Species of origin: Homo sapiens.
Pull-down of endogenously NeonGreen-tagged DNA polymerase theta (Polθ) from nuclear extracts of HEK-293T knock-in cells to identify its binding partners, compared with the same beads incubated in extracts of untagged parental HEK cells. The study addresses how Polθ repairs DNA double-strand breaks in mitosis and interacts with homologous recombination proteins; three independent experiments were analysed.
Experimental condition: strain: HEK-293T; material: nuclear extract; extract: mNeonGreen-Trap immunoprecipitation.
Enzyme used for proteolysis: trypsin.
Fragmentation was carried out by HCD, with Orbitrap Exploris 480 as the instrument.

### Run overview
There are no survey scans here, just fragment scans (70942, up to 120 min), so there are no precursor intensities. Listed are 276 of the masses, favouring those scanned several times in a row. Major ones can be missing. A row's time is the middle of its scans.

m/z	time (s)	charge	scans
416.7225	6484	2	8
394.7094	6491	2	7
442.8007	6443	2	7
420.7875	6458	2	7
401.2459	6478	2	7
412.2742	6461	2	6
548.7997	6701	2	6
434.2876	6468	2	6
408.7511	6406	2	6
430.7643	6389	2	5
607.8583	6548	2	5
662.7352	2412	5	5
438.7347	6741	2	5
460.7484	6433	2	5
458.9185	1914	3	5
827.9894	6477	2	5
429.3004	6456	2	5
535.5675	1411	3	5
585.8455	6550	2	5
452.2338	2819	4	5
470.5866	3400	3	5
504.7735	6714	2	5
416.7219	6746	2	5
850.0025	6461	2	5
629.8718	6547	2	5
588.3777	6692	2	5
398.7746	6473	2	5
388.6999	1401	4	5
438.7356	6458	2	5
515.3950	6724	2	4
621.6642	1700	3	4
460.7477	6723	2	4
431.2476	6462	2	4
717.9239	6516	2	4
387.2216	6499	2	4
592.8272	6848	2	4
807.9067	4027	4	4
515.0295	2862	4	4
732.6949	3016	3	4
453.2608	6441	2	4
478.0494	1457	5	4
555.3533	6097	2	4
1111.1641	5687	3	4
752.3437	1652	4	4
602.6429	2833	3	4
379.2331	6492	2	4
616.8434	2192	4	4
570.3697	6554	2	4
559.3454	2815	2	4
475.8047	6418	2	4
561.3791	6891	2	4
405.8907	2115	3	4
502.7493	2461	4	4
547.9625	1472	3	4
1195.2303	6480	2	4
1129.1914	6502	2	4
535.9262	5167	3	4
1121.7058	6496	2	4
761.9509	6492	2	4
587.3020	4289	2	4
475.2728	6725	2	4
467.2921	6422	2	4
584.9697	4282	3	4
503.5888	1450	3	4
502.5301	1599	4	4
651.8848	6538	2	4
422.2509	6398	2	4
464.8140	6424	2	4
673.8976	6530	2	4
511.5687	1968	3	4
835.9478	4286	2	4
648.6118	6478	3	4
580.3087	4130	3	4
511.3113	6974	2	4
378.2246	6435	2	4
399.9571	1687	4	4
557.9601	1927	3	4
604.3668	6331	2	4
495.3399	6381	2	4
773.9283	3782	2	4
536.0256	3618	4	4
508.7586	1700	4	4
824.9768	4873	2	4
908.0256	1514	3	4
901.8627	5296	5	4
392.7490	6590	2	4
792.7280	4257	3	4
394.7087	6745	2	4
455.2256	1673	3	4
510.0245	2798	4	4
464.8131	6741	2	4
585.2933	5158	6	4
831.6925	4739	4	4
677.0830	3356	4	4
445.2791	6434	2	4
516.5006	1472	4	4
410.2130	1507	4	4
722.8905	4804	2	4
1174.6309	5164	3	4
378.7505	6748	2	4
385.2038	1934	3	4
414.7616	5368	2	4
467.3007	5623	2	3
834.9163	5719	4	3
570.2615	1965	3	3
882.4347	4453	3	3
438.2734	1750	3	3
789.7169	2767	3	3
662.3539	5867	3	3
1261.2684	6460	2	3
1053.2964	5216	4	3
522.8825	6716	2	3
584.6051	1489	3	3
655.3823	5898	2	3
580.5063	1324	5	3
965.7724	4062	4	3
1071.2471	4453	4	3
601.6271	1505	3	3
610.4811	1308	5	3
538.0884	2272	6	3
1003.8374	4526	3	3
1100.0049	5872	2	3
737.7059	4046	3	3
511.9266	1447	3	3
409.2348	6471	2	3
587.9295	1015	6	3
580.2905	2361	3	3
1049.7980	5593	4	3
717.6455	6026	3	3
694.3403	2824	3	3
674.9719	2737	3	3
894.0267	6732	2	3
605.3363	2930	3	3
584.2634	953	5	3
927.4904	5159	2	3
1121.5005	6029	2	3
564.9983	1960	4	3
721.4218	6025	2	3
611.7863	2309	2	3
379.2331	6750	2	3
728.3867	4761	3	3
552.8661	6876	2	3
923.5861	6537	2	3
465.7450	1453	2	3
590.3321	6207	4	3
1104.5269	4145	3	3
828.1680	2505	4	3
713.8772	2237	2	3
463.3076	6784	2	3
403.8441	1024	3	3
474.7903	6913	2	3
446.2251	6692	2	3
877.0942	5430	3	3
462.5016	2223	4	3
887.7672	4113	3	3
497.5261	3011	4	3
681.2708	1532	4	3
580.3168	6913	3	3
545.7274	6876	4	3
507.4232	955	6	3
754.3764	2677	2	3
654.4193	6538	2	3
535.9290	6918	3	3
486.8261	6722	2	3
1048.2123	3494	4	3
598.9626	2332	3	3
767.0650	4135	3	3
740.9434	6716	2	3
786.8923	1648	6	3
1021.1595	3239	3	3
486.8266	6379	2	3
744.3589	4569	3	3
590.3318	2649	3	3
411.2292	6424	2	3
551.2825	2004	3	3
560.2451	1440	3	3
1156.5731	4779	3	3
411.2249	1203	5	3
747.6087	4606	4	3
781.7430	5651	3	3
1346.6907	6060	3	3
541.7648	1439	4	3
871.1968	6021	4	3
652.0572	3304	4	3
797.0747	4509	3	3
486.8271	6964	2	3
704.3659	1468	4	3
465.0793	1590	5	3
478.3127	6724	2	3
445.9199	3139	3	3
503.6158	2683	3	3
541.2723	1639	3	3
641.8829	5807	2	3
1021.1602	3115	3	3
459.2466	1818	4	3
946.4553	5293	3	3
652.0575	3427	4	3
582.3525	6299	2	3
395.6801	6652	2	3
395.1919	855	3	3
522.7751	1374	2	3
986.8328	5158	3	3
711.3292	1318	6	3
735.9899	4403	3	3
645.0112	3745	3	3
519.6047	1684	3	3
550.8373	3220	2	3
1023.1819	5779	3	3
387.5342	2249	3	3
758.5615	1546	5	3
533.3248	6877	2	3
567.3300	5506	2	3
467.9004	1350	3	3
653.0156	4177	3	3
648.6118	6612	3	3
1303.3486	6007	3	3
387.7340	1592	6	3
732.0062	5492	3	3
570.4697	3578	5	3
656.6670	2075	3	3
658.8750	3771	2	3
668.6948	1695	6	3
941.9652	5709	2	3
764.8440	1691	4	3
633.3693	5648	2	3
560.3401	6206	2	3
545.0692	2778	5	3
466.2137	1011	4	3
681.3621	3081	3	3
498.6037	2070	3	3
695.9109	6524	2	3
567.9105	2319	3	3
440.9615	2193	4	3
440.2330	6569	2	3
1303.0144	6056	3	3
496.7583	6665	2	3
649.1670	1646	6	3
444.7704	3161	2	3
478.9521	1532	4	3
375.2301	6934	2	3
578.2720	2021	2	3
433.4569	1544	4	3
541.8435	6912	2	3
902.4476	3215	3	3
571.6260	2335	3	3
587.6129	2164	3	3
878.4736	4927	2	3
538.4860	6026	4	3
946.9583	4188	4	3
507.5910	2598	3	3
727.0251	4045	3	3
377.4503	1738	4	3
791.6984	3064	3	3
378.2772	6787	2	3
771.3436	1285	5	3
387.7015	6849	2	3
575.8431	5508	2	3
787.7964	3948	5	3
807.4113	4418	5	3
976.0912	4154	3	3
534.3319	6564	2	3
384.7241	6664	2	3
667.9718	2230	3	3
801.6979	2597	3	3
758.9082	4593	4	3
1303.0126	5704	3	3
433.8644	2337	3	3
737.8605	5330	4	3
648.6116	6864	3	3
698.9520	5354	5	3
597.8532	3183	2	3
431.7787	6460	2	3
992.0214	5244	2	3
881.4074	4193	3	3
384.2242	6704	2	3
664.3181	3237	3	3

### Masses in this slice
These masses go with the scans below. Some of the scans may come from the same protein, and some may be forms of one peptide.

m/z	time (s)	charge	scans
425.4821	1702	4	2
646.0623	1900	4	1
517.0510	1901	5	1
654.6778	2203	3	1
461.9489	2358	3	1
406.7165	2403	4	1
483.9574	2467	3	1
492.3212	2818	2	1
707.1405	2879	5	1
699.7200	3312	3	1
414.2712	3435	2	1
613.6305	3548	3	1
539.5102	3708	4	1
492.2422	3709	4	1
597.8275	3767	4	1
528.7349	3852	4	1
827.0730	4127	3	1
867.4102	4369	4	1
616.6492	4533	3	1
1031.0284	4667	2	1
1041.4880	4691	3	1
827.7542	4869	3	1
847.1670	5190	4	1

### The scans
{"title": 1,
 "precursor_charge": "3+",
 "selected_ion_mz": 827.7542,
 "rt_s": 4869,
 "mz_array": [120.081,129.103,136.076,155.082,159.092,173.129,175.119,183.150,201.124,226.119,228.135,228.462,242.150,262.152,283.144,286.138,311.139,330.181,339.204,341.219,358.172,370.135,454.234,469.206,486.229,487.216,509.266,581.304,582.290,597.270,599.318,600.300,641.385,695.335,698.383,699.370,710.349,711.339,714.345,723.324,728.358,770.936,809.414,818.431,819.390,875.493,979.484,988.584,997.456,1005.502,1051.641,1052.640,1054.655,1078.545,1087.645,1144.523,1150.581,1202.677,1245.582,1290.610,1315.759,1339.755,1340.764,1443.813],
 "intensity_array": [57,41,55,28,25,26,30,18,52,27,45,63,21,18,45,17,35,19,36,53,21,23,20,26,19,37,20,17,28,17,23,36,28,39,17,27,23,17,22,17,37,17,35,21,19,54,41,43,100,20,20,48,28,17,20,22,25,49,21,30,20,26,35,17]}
Peaks accounted for:
* 509.266 = y5
* 695.335 = y7 +GE
* 979.484 = y10 +GNL
* 1078.545 = y11 +V
* 1005.502 = y18 2+
* 286.138 = b3 +IGD
* 1290.610 = b10
* 129.103 = y1-H2O
* 1144.523 = b9-NH3
* 120.081 = immonium F
* 136.076 = immonium Y
* 159.092 = immonium W
Candidates:
- IGDWLQERYEIVGNLGEGTFGK (90%)

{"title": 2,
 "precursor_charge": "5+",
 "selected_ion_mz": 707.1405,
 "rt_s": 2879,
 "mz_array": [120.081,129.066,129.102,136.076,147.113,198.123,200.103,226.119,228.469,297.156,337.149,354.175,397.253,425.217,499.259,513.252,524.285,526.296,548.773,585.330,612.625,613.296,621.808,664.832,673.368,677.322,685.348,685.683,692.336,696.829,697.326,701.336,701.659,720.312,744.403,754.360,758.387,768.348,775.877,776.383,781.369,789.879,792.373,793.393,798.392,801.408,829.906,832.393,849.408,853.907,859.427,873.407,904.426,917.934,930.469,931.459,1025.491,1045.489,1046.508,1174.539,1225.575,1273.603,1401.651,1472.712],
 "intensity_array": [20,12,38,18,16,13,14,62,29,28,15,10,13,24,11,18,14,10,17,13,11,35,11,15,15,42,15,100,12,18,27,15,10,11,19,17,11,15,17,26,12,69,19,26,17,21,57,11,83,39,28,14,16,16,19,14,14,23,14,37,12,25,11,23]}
Peaks accounted for:
* 147.113 = y1 +K
* 397.253 = y3 +HI
* 526.296 = y4 +E
* 673.368 = y5 +F
* 744.403 = y6 +A
* 859.427 = y7 +D
* 930.469 = y8 +A
* 1045.489 = y9 +D
* 1174.539 = y10 +E
* 1273.603 = y11 +V
* 1401.651 = y12 +Q
* 701.336 = y12 2+
* 1472.712 = y13 +A
* 849.408 = y15 2+ +PQ
* 585.330 = b5
* 801.408 = b7 +TD
* 1025.491 = b9 +SH
* 513.252 = b9 2+
* 548.773 = b10 2+ +A
* 1225.575 = b11 +E
* 613.296 = b11 2+
* 677.322 = b12 2+ +Q
* 754.360 = b14 2+ +GP
* 789.879 = b15 2+ +A
* 853.907 = b16 2+ +Q
* 917.934 = b17 2+ +Q
* 129.102 = y1-H2O
* 692.336 = y12-H2O 2+
* 792.373 = y14-NH3 2+
* 904.426 = y16-H2O 2+
* 696.829 = b13-H2O 2+
* 697.326 = b13-NH3 2+
* 781.369 = b15-NH3 2+
* 198.123 = internal-QP-CO
* 200.103 = internal-AQ
* 226.119 = internal-QP
* 297.156 = internal-PAQ
* 354.175 = internal-QQP
* 425.217 = internal-PAQQ
* 524.285 = internal-PQAQV
* 120.081 = immonium F
Candidates:
- LRTVDTDSHAEQGPAQQPQAQVEDADAFEHIK (99%)

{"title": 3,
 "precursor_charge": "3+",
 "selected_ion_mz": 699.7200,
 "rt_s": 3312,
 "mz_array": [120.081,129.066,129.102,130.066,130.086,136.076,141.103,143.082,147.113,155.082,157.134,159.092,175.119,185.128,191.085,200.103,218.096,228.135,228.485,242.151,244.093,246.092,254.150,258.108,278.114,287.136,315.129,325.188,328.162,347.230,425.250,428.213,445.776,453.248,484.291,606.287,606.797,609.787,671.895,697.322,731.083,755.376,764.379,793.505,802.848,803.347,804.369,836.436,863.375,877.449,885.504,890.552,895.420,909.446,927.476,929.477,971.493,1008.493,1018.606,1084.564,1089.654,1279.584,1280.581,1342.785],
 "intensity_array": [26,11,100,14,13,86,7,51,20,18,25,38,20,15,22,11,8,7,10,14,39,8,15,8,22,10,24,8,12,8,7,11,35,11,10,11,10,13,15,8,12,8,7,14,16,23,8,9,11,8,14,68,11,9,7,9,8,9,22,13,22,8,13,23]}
Peaks accounted for:
* 147.113 = y1 +K
* 347.230 = y3 +SI
* 484.291 = y4 +H
* 793.505 = y7 +PVL
* 890.552 = y8 +P
* 445.776 = y8 2+
* 1018.606 = y10 +GA
* 1089.654 = y11 +A
* 1342.785 = y14 +PGV
* 671.895 = y14 2+
* 244.093 = b3 +GDA
* 315.129 = b4 +A
* 428.213 = b5 +L
* 755.376 = b8 +QAQ
* 909.446 = b10 +PG
* 129.102 = y1-H2O
* 130.086 = y1-NH3
* 287.136 = a4
* 200.103 = internal-AGA
* 228.135 = internal-GVA
* 254.150 = internal-PGV
* 258.108 = internal-DAA
* 325.188 = internal-PGVA
* 328.162 = internal-QAQ
* 453.248 = internal-PGVAGA
Candidates:
- GDAALQAQPGVAGAPPVLHSIK (99%)

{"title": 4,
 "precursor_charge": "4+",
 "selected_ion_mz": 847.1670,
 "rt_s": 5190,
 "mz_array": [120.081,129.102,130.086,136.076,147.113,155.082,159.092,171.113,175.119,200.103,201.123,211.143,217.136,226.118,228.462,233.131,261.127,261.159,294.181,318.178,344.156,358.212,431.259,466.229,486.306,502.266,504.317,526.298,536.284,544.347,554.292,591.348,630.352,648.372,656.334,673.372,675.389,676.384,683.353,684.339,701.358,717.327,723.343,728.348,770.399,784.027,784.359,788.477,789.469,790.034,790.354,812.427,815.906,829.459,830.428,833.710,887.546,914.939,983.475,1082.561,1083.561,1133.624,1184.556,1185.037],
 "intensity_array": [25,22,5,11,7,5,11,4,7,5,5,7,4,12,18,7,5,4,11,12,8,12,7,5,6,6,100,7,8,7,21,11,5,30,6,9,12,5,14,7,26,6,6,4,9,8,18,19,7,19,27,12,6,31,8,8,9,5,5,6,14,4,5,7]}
Peaks accounted for:
* 147.113 = y1 +K
* 261.159 = y2 +N
* 318.178 = y3 +G
* 431.259 = y4 +I
* 544.347 = y5 +L
* 675.389 = y6 +M
* 788.477 = y7 +I
* 887.546 = y8 +V
* 728.348 = b6
* 914.939 = b15 2+
* 983.475 = b16 2+ +H
* 1184.556 = b20 2+
* 790.034 = b20 3+
* 833.710 = b21 3+ +M
* 129.102 = y1-H2O
* 130.086 = y1-NH3
* 770.399 = y14-H2O 2+
* 502.266 = internal-LTTW
* 120.081 = immonium F
* 159.092 = immonium W
Candidates:
- DTFNHLTTWLEDARQHSNSNMVIMLIGNK (90%)

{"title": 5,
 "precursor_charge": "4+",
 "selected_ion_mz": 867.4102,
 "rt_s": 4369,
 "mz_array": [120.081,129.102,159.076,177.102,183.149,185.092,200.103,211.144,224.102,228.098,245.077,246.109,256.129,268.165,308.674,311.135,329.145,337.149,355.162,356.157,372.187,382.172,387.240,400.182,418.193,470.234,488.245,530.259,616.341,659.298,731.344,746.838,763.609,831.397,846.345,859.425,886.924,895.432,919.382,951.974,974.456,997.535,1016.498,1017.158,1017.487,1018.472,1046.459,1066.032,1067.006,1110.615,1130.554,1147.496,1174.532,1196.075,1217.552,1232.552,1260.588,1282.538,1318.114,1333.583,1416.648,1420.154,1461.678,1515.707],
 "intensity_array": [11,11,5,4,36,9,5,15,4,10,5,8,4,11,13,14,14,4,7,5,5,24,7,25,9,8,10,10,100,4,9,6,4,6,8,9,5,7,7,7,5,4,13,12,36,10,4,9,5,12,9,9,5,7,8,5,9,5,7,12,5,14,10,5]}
Peaks accounted for:
* 616.341 = y5
* 308.674 = y5 2+
* 859.425 = y7 +QD
* 974.456 = y8 +D
* 1232.552 = y10 +EE
* 1333.583 = y11 +T
* 1461.678 = y12 +K
* 731.344 = y12 2+
* 831.397 = y14 2+ +TV
* 895.432 = y15 2+ +Q
* 951.974 = y16 2+ +I
* 1016.498 = y17 2+ +E
* 1066.032 = y18 2+ +V
* 1130.554 = y19 2+ +E
* 1196.075 = y20 2+ +M
* 1260.588 = y21 2+ +E
* 1318.114 = y22 2+ +D
* 1420.154 = y24 2+ +GF
* 1017.158 = y26 3+ +PL
* 246.109 = b3 +SGT
* 418.193 = b5 +TA
* 129.102 = y1-H2O
* 886.924 = y15-NH3 2+
* 228.098 = b3-H2O
* 329.145 = b4-H2O
* 400.182 = b5-H2O
* 159.076 = internal-GT
* 183.149 = internal-PL-CO
* 211.144 = internal-PL
* 245.077 = internal-DE
* 268.165 = internal-PLG
* 470.234 = internal-DPRT
* 530.259 = internal-PLGFD
* 120.081 = immonium F
* 1017.487 = y26 3+ isotope
Candidates:
- SGTTAPLGFDEMEVEIQTVKTEEDQDPRTDK (99%)

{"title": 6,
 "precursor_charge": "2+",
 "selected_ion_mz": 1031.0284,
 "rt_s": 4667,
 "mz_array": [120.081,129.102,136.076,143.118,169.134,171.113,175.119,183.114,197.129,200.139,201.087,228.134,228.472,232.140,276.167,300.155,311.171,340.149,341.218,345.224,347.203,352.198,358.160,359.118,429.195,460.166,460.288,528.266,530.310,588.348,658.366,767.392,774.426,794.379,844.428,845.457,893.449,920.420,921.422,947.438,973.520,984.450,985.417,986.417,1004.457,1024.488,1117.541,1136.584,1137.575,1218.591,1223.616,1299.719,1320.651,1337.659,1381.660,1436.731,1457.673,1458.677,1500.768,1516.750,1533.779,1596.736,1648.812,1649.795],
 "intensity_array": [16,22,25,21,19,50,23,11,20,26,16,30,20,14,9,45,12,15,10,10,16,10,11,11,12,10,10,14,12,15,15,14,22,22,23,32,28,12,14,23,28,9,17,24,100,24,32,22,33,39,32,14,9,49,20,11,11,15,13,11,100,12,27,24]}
Peaks accounted for:
* 175.119 = y1 +R
* 276.167 = y2 +T
* 347.203 = y3 +A
* 460.288 = y4 +L
* 588.348 = y5 +Q
* 774.426 = y6 +W
* 845.457 = y7 +A
* 973.520 = y8 +Q
* 1136.584 = y9 +Y
* 1223.616 = y10 +S
* 1337.659 = y11 +N
* 1436.731 = y12 +V
* 1533.779 = y13 +P
* 767.392 = y13 2+
* 1648.812 = y14 +D
* 171.113 = b2 +VA
* 300.155 = b3 +E
* 528.266 = b5 +LD
* 1516.750 = y13-NH3
* 143.118 = a2
* 169.134 = internal-PV-CO
* 197.129 = internal-PV
* 201.087 = internal-AE
* 311.171 = internal-PVN
* 340.149 = internal-ELD-H2O
* 358.160 = internal-ELD
* 429.195 = internal-AELD
* 136.076 = immonium Y
Candidates:
- VAELDPVNSYQAWQLATR (99%)
Likely co-fragmented peptide: VASGNDHLVMLTADGDLYTLGCGEQGQLGR/3 at m/z 1030.83, with y2 232.140, y3 345.224, y6 658.366, b8 794.379, y8 844.428, b9 893.449, y9 947.438, y10 1004.457, b10 1024.488, y11 1117.541, b11 1137.575, y12 1218.591, y13 1381.660, b16 1596.736

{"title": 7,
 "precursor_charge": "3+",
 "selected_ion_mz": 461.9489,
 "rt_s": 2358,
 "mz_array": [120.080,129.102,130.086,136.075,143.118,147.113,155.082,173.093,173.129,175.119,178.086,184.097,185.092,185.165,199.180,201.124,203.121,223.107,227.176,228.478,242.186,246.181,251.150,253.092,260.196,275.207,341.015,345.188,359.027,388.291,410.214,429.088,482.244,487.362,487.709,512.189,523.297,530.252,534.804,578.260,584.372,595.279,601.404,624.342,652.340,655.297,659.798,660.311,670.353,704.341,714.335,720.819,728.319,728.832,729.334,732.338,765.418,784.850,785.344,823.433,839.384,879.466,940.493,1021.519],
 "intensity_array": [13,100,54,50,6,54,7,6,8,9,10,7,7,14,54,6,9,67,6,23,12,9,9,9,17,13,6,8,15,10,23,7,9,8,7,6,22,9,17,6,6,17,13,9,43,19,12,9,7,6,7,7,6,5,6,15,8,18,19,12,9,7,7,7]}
Peaks accounted for:
* 147.113 = y1 +K
* 275.207 = y2 +K
* 388.291 = y3 +L
* 487.362 = y4 +V
* 601.404 = y5 +N
* 670.353 = b6
* 129.102 = y1-H2O
* 130.086 = y1-NH3
* 584.372 = y5-NH3
* 410.214 = b4-H2O
* 523.297 = b5-H2O
* 652.340 = b6-H2O
* 765.418 = b7-H2O
* 879.466 = b8-H2O
* 173.093 = a2
Candidates:
- EAARLEINVLKK (99%)

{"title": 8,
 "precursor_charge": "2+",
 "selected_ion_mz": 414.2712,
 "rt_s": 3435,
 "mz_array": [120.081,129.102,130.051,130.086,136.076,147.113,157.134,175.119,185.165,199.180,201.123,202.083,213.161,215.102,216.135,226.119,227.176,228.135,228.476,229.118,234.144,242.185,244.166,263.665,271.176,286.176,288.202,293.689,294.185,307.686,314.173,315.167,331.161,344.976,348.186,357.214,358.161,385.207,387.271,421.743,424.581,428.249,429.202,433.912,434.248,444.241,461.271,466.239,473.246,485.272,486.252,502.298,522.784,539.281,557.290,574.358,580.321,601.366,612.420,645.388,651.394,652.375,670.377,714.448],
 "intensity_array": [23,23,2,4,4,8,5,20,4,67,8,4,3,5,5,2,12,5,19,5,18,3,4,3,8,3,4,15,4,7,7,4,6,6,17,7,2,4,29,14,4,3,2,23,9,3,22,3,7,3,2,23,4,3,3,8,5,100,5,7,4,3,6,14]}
Peaks accounted for:
* 175.119 = y1 +R
* 288.202 = y2 +I
* 387.271 = y3 +V
* 502.298 = y4 +D
* 601.366 = y5 +V
* 714.448 = y6 +I
* 227.176 = b2 +LI
* 271.176 = y2-NH3
* 485.272 = y4-NH3
* 199.180 = a2
* 185.165 = internal-IV-CO
* 213.161 = internal-IV
* 215.102 = internal-VD
* 314.173 = internal-VDV
Candidates:
- LIVDVIR (95%)
Likely co-fragmented peptide: LKDLEALLNSK/3 at m/z 415.25, with y1 147.113, y2 234.144, b2 242.185, y3 348.186, b3 357.214, y4 461.271, y5 574.358, y6 645.388, b6 670.377

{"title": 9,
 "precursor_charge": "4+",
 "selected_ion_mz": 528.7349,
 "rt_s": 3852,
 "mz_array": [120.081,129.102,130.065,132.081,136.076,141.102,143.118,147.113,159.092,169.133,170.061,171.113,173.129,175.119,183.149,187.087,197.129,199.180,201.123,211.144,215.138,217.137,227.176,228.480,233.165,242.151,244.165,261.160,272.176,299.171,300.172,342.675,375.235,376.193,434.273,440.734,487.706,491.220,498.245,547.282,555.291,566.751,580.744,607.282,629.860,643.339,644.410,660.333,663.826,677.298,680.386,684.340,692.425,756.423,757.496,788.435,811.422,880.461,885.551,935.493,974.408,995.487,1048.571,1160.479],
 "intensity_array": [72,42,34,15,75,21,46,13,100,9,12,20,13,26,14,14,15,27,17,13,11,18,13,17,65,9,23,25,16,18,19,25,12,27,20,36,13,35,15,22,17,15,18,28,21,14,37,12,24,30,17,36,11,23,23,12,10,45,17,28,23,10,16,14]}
Peaks accounted for: nothing assigned
Candidates: no peptide assigned
Several fragments fit a peptide of similar m/z: LFLSMDPVHGDISR/3 at m/z 529.60, with y1 175.119, b2 261.160, y3 375.235, y5 547.282, y6 684.340, y8 880.461, y9 995.487

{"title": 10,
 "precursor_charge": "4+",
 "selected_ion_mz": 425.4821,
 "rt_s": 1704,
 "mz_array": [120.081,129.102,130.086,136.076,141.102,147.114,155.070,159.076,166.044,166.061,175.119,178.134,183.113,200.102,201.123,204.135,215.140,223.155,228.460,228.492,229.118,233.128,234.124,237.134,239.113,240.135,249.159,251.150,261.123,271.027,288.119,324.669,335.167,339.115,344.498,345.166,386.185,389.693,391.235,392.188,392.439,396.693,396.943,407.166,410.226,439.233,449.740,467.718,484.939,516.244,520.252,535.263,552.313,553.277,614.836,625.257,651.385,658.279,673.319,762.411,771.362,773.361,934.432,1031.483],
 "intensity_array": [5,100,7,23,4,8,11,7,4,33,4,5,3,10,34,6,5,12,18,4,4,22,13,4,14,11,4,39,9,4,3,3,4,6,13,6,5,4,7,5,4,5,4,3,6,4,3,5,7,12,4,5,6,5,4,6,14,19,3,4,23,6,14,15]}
Peaks accounted for:
* 147.114 = y1 +K
* 391.235 = y3 +PF
* 614.836 = y10 2+
* 410.226 = y10 3+
* 229.118 = b2 +DL
* 129.102 = y1-H2O
* 130.086 = y1-NH3
* 201.123 = a2
* 120.081 = immonium F
Candidates:
- DLELHVHQAHKPFK (90%)

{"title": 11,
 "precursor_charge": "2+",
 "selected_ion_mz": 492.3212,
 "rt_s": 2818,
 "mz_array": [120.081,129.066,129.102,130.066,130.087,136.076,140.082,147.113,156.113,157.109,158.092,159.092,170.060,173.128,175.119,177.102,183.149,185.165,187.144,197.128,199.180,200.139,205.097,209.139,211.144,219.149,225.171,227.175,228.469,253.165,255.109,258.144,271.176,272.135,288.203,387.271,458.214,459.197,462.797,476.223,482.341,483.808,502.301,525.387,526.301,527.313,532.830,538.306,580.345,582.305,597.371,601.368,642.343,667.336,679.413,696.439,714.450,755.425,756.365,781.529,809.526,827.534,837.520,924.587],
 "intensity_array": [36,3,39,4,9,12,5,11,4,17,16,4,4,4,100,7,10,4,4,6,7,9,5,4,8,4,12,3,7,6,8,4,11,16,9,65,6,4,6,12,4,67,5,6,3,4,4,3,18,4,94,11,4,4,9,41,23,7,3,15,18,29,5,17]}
Relative to scan 8, this peptide measures about 156.10 Da heavier. Recurring here: scan 8's y1, y2, y3, y4, y5 and y6.
Peaks accounted for:
* 175.119 = y1 +R
* 288.203 = y2 +I
* 387.271 = y3 +V
* 502.301 = y4 +D
* 601.368 = y5 +V
* 714.450 = y6 +I
* 827.534 = y7 +L
* 482.341 = b4
* 597.371 = b5 +D
* 696.439 = b6 +V
* 809.526 = b7 +I
* 157.109 = y1-H2O
* 158.092 = y1-NH3
* 271.176 = y2-NH3
* 253.165 = b2-NH3
* 580.345 = b5-NH3
* 679.413 = b6-NH3
* 781.529 = a7
* 483.808 = parent-NH3 2+
* 199.180 = internal-LI-CO
* 227.175 = internal-LI
Candidates:
- RLIVDVIR (99%)

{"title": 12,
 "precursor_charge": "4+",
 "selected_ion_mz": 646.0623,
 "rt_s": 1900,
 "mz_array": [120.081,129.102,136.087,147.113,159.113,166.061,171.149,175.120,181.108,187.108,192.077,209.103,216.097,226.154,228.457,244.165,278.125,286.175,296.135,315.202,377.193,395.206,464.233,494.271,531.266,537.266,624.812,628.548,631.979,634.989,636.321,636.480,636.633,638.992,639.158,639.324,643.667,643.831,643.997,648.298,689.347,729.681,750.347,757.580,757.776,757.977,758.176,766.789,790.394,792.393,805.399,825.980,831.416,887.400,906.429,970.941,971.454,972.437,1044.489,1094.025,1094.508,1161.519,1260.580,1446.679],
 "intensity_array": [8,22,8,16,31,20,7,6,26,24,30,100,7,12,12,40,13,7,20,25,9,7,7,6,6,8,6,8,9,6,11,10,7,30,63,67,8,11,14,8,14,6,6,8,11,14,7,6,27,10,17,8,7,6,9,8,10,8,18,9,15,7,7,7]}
Peaks accounted for:
* 147.113 = y1 +K
* 244.165 = y2 +P
* 315.202 = y3 +A
* 689.347 = y7
* 790.394 = y8 +T
* 464.233 = y9 2+ +H
* 805.399 = y16 2+
* 537.266 = y16 3+
* 906.429 = y18 2+ +SD
* 970.941 = y19 2+ +E
* 1044.489 = y20 2+ +F
* 1094.025 = y21 2+ +V
* 729.681 = y21 3+
* 209.103 = b2 +AH
* 296.135 = b3 +S
* 395.206 = b4 +V
* 494.271 = b5 +V
* 972.437 = b9
* 129.102 = y1-H2O
* 226.154 = y2-H2O
* 278.125 = b3-H2O
* 377.193 = b4-H2O
* 181.108 = a2
* 159.113 = internal-SV-CO
* 187.108 = internal-SV
* 286.175 = internal-SVV
* 120.081 = immonium F
Candidates:
- AHSVVFESDGPRGSEVHTTSADAPK (99%)

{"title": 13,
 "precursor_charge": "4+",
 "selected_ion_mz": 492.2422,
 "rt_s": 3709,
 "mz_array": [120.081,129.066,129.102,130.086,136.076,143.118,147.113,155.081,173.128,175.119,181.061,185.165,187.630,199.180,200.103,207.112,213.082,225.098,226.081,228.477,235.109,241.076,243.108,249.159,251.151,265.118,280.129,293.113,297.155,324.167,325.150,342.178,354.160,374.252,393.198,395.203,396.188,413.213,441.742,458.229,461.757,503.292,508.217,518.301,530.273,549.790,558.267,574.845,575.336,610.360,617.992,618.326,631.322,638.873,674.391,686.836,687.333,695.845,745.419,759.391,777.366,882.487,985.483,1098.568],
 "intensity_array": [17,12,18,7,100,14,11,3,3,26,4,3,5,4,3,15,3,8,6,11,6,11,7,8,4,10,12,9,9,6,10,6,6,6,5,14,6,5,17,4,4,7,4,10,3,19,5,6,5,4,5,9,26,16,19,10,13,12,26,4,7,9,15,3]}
Peaks accounted for:
* 175.119 = y1 +R
* 374.252 = y3 +AK
* 187.630 = y3 2+
* 503.292 = y4 +E
* 745.419 = y6 +LE
* 882.487 = y7 +H
* 441.742 = y7 2+
* 985.483 = y8 +C
* 1098.568 = y9 +L
* 549.790 = y9 2+
* 631.322 = y10 2+ +Y
* 695.845 = y11 2+ +E
* 777.366 = y12 2+ +Y
* 243.108 = b2 +QN
* 342.178 = b3 +V
* 413.213 = b4 +A
* 686.836 = y11-H2O 2+
* 687.333 = y11-NH3 2+
* 225.098 = b2-H2O
* 226.081 = b2-NH3
* 324.167 = b3-H2O
* 325.150 = b3-NH3
* 395.203 = b4-H2O
* 396.188 = b4-NH3
* 558.267 = b5-H2O
* 207.112 = internal-AY-CO
* 213.082 = internal-CH-CO
* 235.109 = internal-AY
* 241.076 = internal-CH
* 251.151 = internal-HL
* 265.118 = internal-YE-CO
* 293.113 = internal-YE
* 354.160 = internal-LCH
* 136.076 = immonium Y
Candidates:
- QNVAYEYLCHLEEAKR (99%)

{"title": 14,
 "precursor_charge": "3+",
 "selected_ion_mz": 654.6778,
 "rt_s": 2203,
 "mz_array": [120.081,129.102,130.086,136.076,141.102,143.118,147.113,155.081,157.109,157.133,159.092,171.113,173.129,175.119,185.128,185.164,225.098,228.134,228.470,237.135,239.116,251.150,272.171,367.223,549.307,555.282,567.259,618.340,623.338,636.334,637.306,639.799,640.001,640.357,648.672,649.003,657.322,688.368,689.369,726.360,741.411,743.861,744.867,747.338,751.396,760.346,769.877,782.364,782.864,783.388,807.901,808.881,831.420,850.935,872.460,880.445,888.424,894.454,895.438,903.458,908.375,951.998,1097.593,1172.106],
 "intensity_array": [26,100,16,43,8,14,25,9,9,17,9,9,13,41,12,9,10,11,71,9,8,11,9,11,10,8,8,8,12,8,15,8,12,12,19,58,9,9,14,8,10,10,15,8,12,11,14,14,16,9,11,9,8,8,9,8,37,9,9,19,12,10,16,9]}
Peaks accounted for:
* 175.119 = y1 +R
* 367.223 = y6 2+
* 726.360 = y12 2+
* 903.458 = y15 2+ +QIL
* 741.411 = b6
* 872.460 = b7 +M
* 743.861 = b12 2+
* 850.935 = b14 2+ +TI
* 894.454 = b15 2+ +S
* 157.109 = y1-H2O
* 831.420 = y7-NH3
* 648.672 = parent-H2O 3+
* 649.003 = parent-NH3 3+
Candidates:
- RQILETMQNDRTTISR (99%)

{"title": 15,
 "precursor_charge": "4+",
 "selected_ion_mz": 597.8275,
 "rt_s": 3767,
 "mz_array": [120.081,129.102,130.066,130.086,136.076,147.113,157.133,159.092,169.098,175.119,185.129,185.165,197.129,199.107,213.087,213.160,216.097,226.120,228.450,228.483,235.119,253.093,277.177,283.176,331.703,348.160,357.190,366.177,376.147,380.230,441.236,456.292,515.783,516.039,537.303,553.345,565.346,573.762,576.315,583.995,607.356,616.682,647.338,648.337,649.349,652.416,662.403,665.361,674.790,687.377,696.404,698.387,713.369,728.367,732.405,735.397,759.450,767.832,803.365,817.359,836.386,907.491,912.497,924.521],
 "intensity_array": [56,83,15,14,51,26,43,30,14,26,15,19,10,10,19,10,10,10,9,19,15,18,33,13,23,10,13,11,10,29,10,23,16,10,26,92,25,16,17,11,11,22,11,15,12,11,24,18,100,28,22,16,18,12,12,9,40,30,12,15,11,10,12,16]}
Peaks accounted for:
* 147.113 = y1 +K
* 197.129 = y3 2+ +FV
* 537.303 = y5 +SG
* 665.361 = y6 +Q
* 907.491 = y8 +EL
* 735.397 = y19 3+
* 185.129 = b2 +AL
* 912.497 = b8
* 649.349 = b11 2+ +KEQ
* 129.102 = y1-H2O
* 130.086 = y1-NH3
* 648.337 = y6-NH3
* 576.315 = b10-H2O 2+
* 732.405 = b13-H2O 2+
* 157.133 = a2
* 120.081 = immonium F
Candidates:
- ALSQNRELKEQLAELQSGFVK (90%)
Likely co-fragmented peptide: HDLPLHPAVVKPHLGHVPDYLVPPALR/5 at m/z 598.34, with y1 175.119, b2 253.093, b3 366.177, y4 456.292, y5 553.345, y6 652.416

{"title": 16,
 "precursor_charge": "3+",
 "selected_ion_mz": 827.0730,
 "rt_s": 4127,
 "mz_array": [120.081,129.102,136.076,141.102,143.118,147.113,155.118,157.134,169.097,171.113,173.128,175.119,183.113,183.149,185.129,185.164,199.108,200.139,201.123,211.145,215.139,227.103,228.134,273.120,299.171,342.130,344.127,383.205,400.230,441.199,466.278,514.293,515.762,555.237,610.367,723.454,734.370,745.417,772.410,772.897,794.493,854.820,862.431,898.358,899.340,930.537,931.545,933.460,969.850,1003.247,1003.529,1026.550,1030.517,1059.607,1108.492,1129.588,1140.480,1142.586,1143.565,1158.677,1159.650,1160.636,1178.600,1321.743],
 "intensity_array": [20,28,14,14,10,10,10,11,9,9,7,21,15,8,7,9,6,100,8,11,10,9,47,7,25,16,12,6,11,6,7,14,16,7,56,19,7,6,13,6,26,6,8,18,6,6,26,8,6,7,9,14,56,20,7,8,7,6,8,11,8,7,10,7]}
Peaks accounted for:
* 147.113 = y1 +K
* 734.370 = y7
* 862.431 = y8 +Q
* 933.460 = y9 +A
* 1030.517 = y10 +P
* 515.762 = y10 2+
* 1129.588 = y11 +V
* 1140.480 = b11
* 129.102 = y1-H2O
* 215.139 = a2
Candidates:
- EIPMDPEAGAEPLVPAQDASSQVK (90%)

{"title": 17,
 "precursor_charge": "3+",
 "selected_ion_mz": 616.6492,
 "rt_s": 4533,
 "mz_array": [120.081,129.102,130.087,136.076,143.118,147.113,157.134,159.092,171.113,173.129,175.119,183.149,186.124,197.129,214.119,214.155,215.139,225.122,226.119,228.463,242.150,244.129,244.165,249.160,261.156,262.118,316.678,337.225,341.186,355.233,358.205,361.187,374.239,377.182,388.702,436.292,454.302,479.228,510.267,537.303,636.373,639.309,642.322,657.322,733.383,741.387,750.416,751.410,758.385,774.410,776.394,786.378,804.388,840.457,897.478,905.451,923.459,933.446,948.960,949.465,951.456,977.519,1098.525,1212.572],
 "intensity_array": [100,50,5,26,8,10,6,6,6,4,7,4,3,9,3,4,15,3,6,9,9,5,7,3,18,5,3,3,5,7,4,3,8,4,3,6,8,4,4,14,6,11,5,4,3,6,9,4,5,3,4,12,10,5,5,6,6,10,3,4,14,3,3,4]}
Peaks accounted for:
* 147.113 = y1 +K
* 261.156 = y2 +N
* 374.239 = y3 +I
* 537.303 = y4 +Y
* 636.373 = y5 +V
* 750.416 = y6 +N
* 897.478 = y7 +F
* 657.322 = b5
* 804.388 = b6 +F
* 951.456 = b7 +F
* 1098.525 = b8 +F
* 1212.572 = b9 +N
* 129.102 = y1-H2O
* 130.087 = y1-NH3
* 244.129 = y2-NH3
* 733.383 = y6-NH3
* 225.122 = b2-H2O
* 510.267 = b4-H2O
* 639.309 = b5-H2O
* 786.378 = b6-H2O
* 933.446 = b7-H2O
* 215.139 = a2
* 776.394 = a6
* 923.459 = a7
* 186.124 = internal-NV-CO
* 214.119 = internal-NV
* 262.118 = internal-FN
* 361.187 = internal-FNV
* 377.182 = internal-NVY
* 120.081 = immonium F
* 136.076 = immonium Y
Candidates:
- ELEREFFFNVYINK (99%)

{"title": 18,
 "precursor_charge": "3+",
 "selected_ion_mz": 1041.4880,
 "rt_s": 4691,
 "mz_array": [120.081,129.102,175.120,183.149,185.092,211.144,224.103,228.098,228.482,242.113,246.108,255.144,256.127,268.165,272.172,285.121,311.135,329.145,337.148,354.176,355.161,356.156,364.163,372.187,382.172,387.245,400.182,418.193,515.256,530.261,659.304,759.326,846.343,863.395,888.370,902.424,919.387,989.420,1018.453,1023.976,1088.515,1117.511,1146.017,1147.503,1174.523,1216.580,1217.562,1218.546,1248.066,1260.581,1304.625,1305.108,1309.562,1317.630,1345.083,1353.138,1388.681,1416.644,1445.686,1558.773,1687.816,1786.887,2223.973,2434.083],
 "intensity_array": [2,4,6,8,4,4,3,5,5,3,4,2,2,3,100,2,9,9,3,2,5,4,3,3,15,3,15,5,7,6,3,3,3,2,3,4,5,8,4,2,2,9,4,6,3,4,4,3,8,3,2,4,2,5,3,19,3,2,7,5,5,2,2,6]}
Compared with scan 5, the neutral mass is about 344.17 Da lighter. The peaks in common include that scan's b3 and b5. Shifted by that mass, divided by the ion's charge: that scan's y5 to 272.172 (y2 here), y10 to 888.370 (y7 here), y11 to 989.420 (y8 here), y12 to 1117.511 (y9 here), y21 2+ to 1088.515 (y18 2+ here).
Peaks accounted for:
* 175.120 = y1 +R
* 272.172 = y2 +P
* 759.326 = y6
* 888.370 = y7 +E
* 989.420 = y8 +T
* 1117.511 = y9 +K
* 1216.580 = y10 +V
* 1317.630 = y11 +T
* 1445.686 = y12 +Q
* 1558.773 = y13 +I
* 1687.816 = y14 +E
* 1786.887 = y15 +V
* 1088.515 = y18 2+ +EME
* 1146.017 = y19 2+ +D
* 1248.066 = y21 2+ +GF
* 1353.138 = y23 2+ +PL
* 246.108 = b3 +SGT
* 418.193 = b5 +TA
* 255.144 = y2-NH3
* 228.098 = b3-H2O
* 329.145 = b4-H2O
* 400.182 = b5-H2O
* 183.149 = internal-PL-CO
* 211.144 = internal-PL
* 268.165 = internal-PLG
* 530.261 = internal-PLGFD
* 659.304 = internal-PLGFDE
* 120.081 = immonium F
Candidates:
- SGTTAPLGFDEMEVEIQTVKTEEDQDPR (99%)

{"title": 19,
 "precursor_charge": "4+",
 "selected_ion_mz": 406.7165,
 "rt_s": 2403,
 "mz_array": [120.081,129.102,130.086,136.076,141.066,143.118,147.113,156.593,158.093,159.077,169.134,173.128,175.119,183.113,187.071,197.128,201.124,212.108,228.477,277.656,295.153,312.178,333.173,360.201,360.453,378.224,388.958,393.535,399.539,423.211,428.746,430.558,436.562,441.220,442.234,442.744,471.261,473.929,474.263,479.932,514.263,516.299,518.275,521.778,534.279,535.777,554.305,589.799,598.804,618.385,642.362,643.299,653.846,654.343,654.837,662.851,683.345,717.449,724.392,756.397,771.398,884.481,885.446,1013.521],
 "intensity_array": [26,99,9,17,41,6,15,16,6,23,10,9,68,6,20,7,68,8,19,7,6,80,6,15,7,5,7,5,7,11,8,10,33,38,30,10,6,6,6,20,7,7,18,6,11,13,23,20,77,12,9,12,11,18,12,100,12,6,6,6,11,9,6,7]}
Peaks accounted for:
* 175.119 = y1 +R
* 312.178 = y2 +H
* 156.593 = y2 2+
* 441.220 = y3 +E
* 554.305 = y4 +L
* 277.656 = y4 2+
* 683.345 = y5 +E
* 534.279 = y8 2+ +RVE
* 598.804 = y9 2+ +E
* 399.539 = y9 3+
* 662.851 = y10 2+ +K
* 442.234 = y10 3+
* 479.932 = y11 3+ +L
* 360.201 = y11 4+
* 518.275 = y12 3+ +D
* 388.958 = y12 4+
* 187.071 = b2 +AD
* 535.777 = b9 2+
* 158.093 = y1-NH3
* 295.153 = y2-NH3
* 423.211 = y3-H2O
* 212.108 = y3-H2O 2+
* 333.173 = y5-H2O 2+
* 589.799 = y9-H2O 2+
* 653.846 = y10-H2O 2+
* 654.343 = y10-NH3 2+
* 159.077 = a2
* 514.263 = internal-ERVE
* 360.453 = y11 4+ isotope
Candidates:
- ADLKERVEELEHR (99%)

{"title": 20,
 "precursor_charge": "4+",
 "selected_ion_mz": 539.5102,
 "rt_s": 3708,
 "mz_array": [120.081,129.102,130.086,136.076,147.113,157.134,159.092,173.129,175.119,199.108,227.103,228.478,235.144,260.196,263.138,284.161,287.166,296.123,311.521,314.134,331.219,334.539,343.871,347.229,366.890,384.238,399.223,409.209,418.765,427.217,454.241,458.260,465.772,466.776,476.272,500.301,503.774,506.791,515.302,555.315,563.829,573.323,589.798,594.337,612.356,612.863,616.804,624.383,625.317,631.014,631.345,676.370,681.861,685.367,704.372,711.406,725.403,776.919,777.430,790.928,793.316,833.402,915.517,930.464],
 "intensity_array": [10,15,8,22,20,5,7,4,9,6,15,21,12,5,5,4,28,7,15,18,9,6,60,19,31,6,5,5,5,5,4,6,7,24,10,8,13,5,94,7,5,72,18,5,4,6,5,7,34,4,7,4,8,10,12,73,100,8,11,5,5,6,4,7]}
Peaks accounted for:
* 175.119 = y1 +R
* 331.219 = y2 +R
* 454.241 = y7 2+
* 503.774 = y8 2+ +V
* 589.798 = y10 2+ +GD
* 625.317 = y11 2+ +A
* 681.861 = y12 2+ +L
* 793.316 = b7
* 616.804 = y11-NH3 2+
* 120.081 = immonium F
* 136.076 = immonium Y
* 159.092 = immonium W
Candidates:
- YGAWDEALAGDVAFDKDRR (90%)
Likely co-fragmented peptide: VYFRLPRPPPPEMPESLK/4 at m/z 539.04, with y1 147.113, y2 260.196, b2 263.138, y3 347.229, y4 476.272, y5 573.323, y7 833.402, y8 930.464

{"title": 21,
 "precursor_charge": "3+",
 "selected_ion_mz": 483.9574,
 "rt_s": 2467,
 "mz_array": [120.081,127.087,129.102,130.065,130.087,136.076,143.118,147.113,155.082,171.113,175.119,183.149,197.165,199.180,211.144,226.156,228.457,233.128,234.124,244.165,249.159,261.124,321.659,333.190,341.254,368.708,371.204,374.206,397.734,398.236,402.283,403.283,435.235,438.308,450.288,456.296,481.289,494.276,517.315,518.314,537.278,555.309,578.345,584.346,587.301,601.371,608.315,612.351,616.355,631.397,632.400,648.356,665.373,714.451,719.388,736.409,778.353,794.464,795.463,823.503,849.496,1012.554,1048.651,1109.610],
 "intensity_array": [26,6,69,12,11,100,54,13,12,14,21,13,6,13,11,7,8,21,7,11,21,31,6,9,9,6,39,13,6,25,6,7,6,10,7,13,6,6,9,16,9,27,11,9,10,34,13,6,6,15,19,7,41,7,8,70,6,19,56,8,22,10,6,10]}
Peaks accounted for:
* 147.113 = y1 +K
* 578.345 = y4 +QFR
* 665.373 = y5 +S
* 333.190 = y5 2+
* 736.409 = y6 +A
* 368.708 = y6 2+
* 849.496 = y7 +I
* 1012.554 = y8 +Y
* 1109.610 = y9 +P
* 555.309 = y9 2+
* 341.254 = b3 +KVI
* 438.308 = b4 +P
* 601.371 = b5 +Y
* 714.451 = b6 +I
* 129.102 = y1-H2O
* 130.087 = y1-NH3
* 719.388 = y6-NH3
* 211.144 = b2-NH3
* 584.346 = b5-NH3
* 233.128 = internal-PY-CO
* 261.124 = internal-PY
* 374.206 = internal-IPY
* 120.081 = immonium F
* 136.076 = immonium Y
Candidates:
- KVIPYIASQFRK (99%)

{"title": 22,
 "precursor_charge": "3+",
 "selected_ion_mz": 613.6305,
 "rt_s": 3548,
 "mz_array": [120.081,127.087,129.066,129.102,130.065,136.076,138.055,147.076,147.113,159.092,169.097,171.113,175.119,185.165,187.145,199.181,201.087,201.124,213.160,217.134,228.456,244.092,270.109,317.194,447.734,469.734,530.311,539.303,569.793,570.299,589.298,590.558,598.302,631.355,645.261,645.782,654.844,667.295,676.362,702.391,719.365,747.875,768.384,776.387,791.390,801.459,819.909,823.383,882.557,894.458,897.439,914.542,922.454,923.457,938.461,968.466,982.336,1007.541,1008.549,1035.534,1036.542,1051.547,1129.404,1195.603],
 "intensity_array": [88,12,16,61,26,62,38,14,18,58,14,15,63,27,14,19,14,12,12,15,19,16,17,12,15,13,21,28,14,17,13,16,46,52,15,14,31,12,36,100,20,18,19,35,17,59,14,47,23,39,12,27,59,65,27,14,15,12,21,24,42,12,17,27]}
Peaks accounted for:
* 175.119 = y1 +R
* 539.303 = y4 +HVQ
* 676.362 = y5 +H
* 791.390 = y6 +D
* 938.461 = y7 +F
* 469.734 = y7 2+
* 1051.547 = y8 +L
* 569.793 = y9 2+ +S
* 1195.603 = y10 +G
* 598.302 = y10 2+
* 654.844 = y11 2+ +L
* 719.365 = y12 2+ +E
* 747.875 = y13 2+ +G
* 776.387 = y14 2+ +G
* 819.909 = y15 2+ +S
* 201.087 = b2 +[Acetyl]-AS
* 589.298 = y10-H2O 2+
* 270.109 = b3-H2O
* 244.092 = internal-GGE
* 120.081 = immonium F
* 570.299 = y9 2+ isotope
Candidates:
- [Acetyl]-ASSGGELGSLFDHHVQR (99%)
Likely co-fragmented peptide: GFRNGSFGVLVATNVAAR/3 at m/z 612.67, with y3 317.194, y6 631.355, y7 702.391, y8 801.459, b8 823.383, y9 914.542, b9 922.454, b10 1035.534

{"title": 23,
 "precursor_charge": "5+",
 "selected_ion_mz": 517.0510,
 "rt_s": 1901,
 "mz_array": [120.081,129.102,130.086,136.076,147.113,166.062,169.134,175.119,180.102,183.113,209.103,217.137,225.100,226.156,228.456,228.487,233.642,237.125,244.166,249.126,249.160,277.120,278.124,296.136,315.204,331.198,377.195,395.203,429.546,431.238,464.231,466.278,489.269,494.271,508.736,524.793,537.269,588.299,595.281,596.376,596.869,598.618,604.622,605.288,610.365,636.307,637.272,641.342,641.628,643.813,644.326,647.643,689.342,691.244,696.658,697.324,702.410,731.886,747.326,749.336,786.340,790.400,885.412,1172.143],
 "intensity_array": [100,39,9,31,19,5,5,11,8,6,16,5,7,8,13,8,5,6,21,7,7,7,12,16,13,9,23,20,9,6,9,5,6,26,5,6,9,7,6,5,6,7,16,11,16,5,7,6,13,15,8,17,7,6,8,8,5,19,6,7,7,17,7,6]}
The same neutral mass as scan 12, in a different charge state and at about the same time. The peaks in common include scan 12's b5, y1, y2, y3, y7, y8, y9 2+ and y16 3+.
Peaks accounted for:
* 147.113 = y1 +K
* 244.166 = y2 +P
* 315.204 = y3 +A
* 588.299 = y6 +SAD
* 689.342 = y7 +T
* 790.400 = y8 +T
* 464.231 = y9 2+ +H
* 537.269 = y16 3+
* 604.622 = y18 3+ +SD
* 647.643 = y19 3+ +E
* 696.658 = y20 3+ +F
* 209.103 = b2 +AH
* 296.136 = b3 +S
* 395.203 = b4 +V
* 494.271 = b5 +V
* 641.342 = b6 +F
* 129.102 = y1-H2O
* 130.086 = y1-NH3
* 226.156 = y2-H2O
* 278.124 = b3-H2O
* 377.195 = b4-H2O
* 466.278 = a5
* 225.100 = internal-HS
* 249.126 = internal-FE-CO
* 277.120 = internal-FE
* 120.081 = immonium F
Candidates:
- AHSVVFESDGPRGSEVHTTSADAPK (99%)

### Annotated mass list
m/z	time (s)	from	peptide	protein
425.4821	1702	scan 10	DLELHVHQAHKPFK	ZNF516
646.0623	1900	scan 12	AHSVVFESDGPRGSEVHTTSADAPK	ZNF516
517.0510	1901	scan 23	AHSVVFESDGPRGSEVHTTSADAPK	ZNF516
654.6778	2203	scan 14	RQILETMQNDRTTISR	GOLGA2
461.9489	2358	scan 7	EAARLEINVLKK	CLK3
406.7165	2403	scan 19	ADLKERVEELEHR	GOLGA2
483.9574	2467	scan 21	KVIPYIASQFRK	MDN1
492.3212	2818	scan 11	RLIVDVIR	IQGAP1
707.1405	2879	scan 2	LRTVDTDSHAEQGPAQQPQAQVEDADAFEHIK	MDN1
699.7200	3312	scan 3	GDAALQAQPGVAGAPPVLHSIK	ZNF516
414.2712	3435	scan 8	LIVDVIR	IQGAP1
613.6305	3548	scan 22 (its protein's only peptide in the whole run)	[Acetyl]-ASSGGELGSLFDHHVQR	RBM48 (rests on one peptide)
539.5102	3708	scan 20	YGAWDEALAGDVAFDKDRR	ZNF516
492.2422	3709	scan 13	QNVAYEYLCHLEEAKR	IQGAP1
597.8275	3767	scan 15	ALSQNRELKEQLAELQSGFVK	GOLGA2
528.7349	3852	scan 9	unlabelled	-
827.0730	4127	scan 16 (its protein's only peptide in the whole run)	EIPMDPEAGAEPLVPAQDASSQVK	ZNF282 (rests on one peptide)
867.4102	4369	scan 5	SGTTAPLGFDEMEVEIQTVKTEEDQDPRTDK	MDN1
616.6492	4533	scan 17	ELEREFFFNVYINK	HOXD11 (or a close relative)
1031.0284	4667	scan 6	VAELDPVNSYQAWQLATR	ZNF516
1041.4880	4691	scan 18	SGTTAPLGFDEMEVEIQTVKTEEDQDPR	MDN1
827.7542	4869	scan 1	IGDWLQERYEIVGNLGEGTFGK	CLK3
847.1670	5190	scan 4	DTFNHLTTWLEDARQHSNSNMVIMLIGNK	RAB2A

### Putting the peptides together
- Scans 1 and 7: 2 peptides of Dual specificity protein kinase CLK3 (CLK3, P49761). These scans cover residues 148-169 and 196-207 of its 490 residues.
- Scans 2, 5, 18 and 21: 4 peptides of Midasin (MDN1, Q9NU22). These scans cover residues 5121-5152, 5214-5244 and 5357-5368 of its 5596 residues.
- Scans 3, 6, 10, 12, 20 and 23: 5 peptides of Zinc finger protein 516 (ZNF516, Q92618). These scans cover residues 188-201, 407-424, 436-454, 1022-1043 and 1119-1143 of its 1163 residues.
- Scans 8, 11 and 13: 3 peptides of Ras GTPase-activating-like protein IQGAP1 (IQGAP1, P46940). These scans cover residues 37-52 and 1390-1397 of its 1657 residues.
- Scans 14, 15 and 19: 3 peptides of Golgin subfamily A member 2 (GOLGA2, Q08379). These scans cover residues 522-558 and 820-832 of its 1002 residues.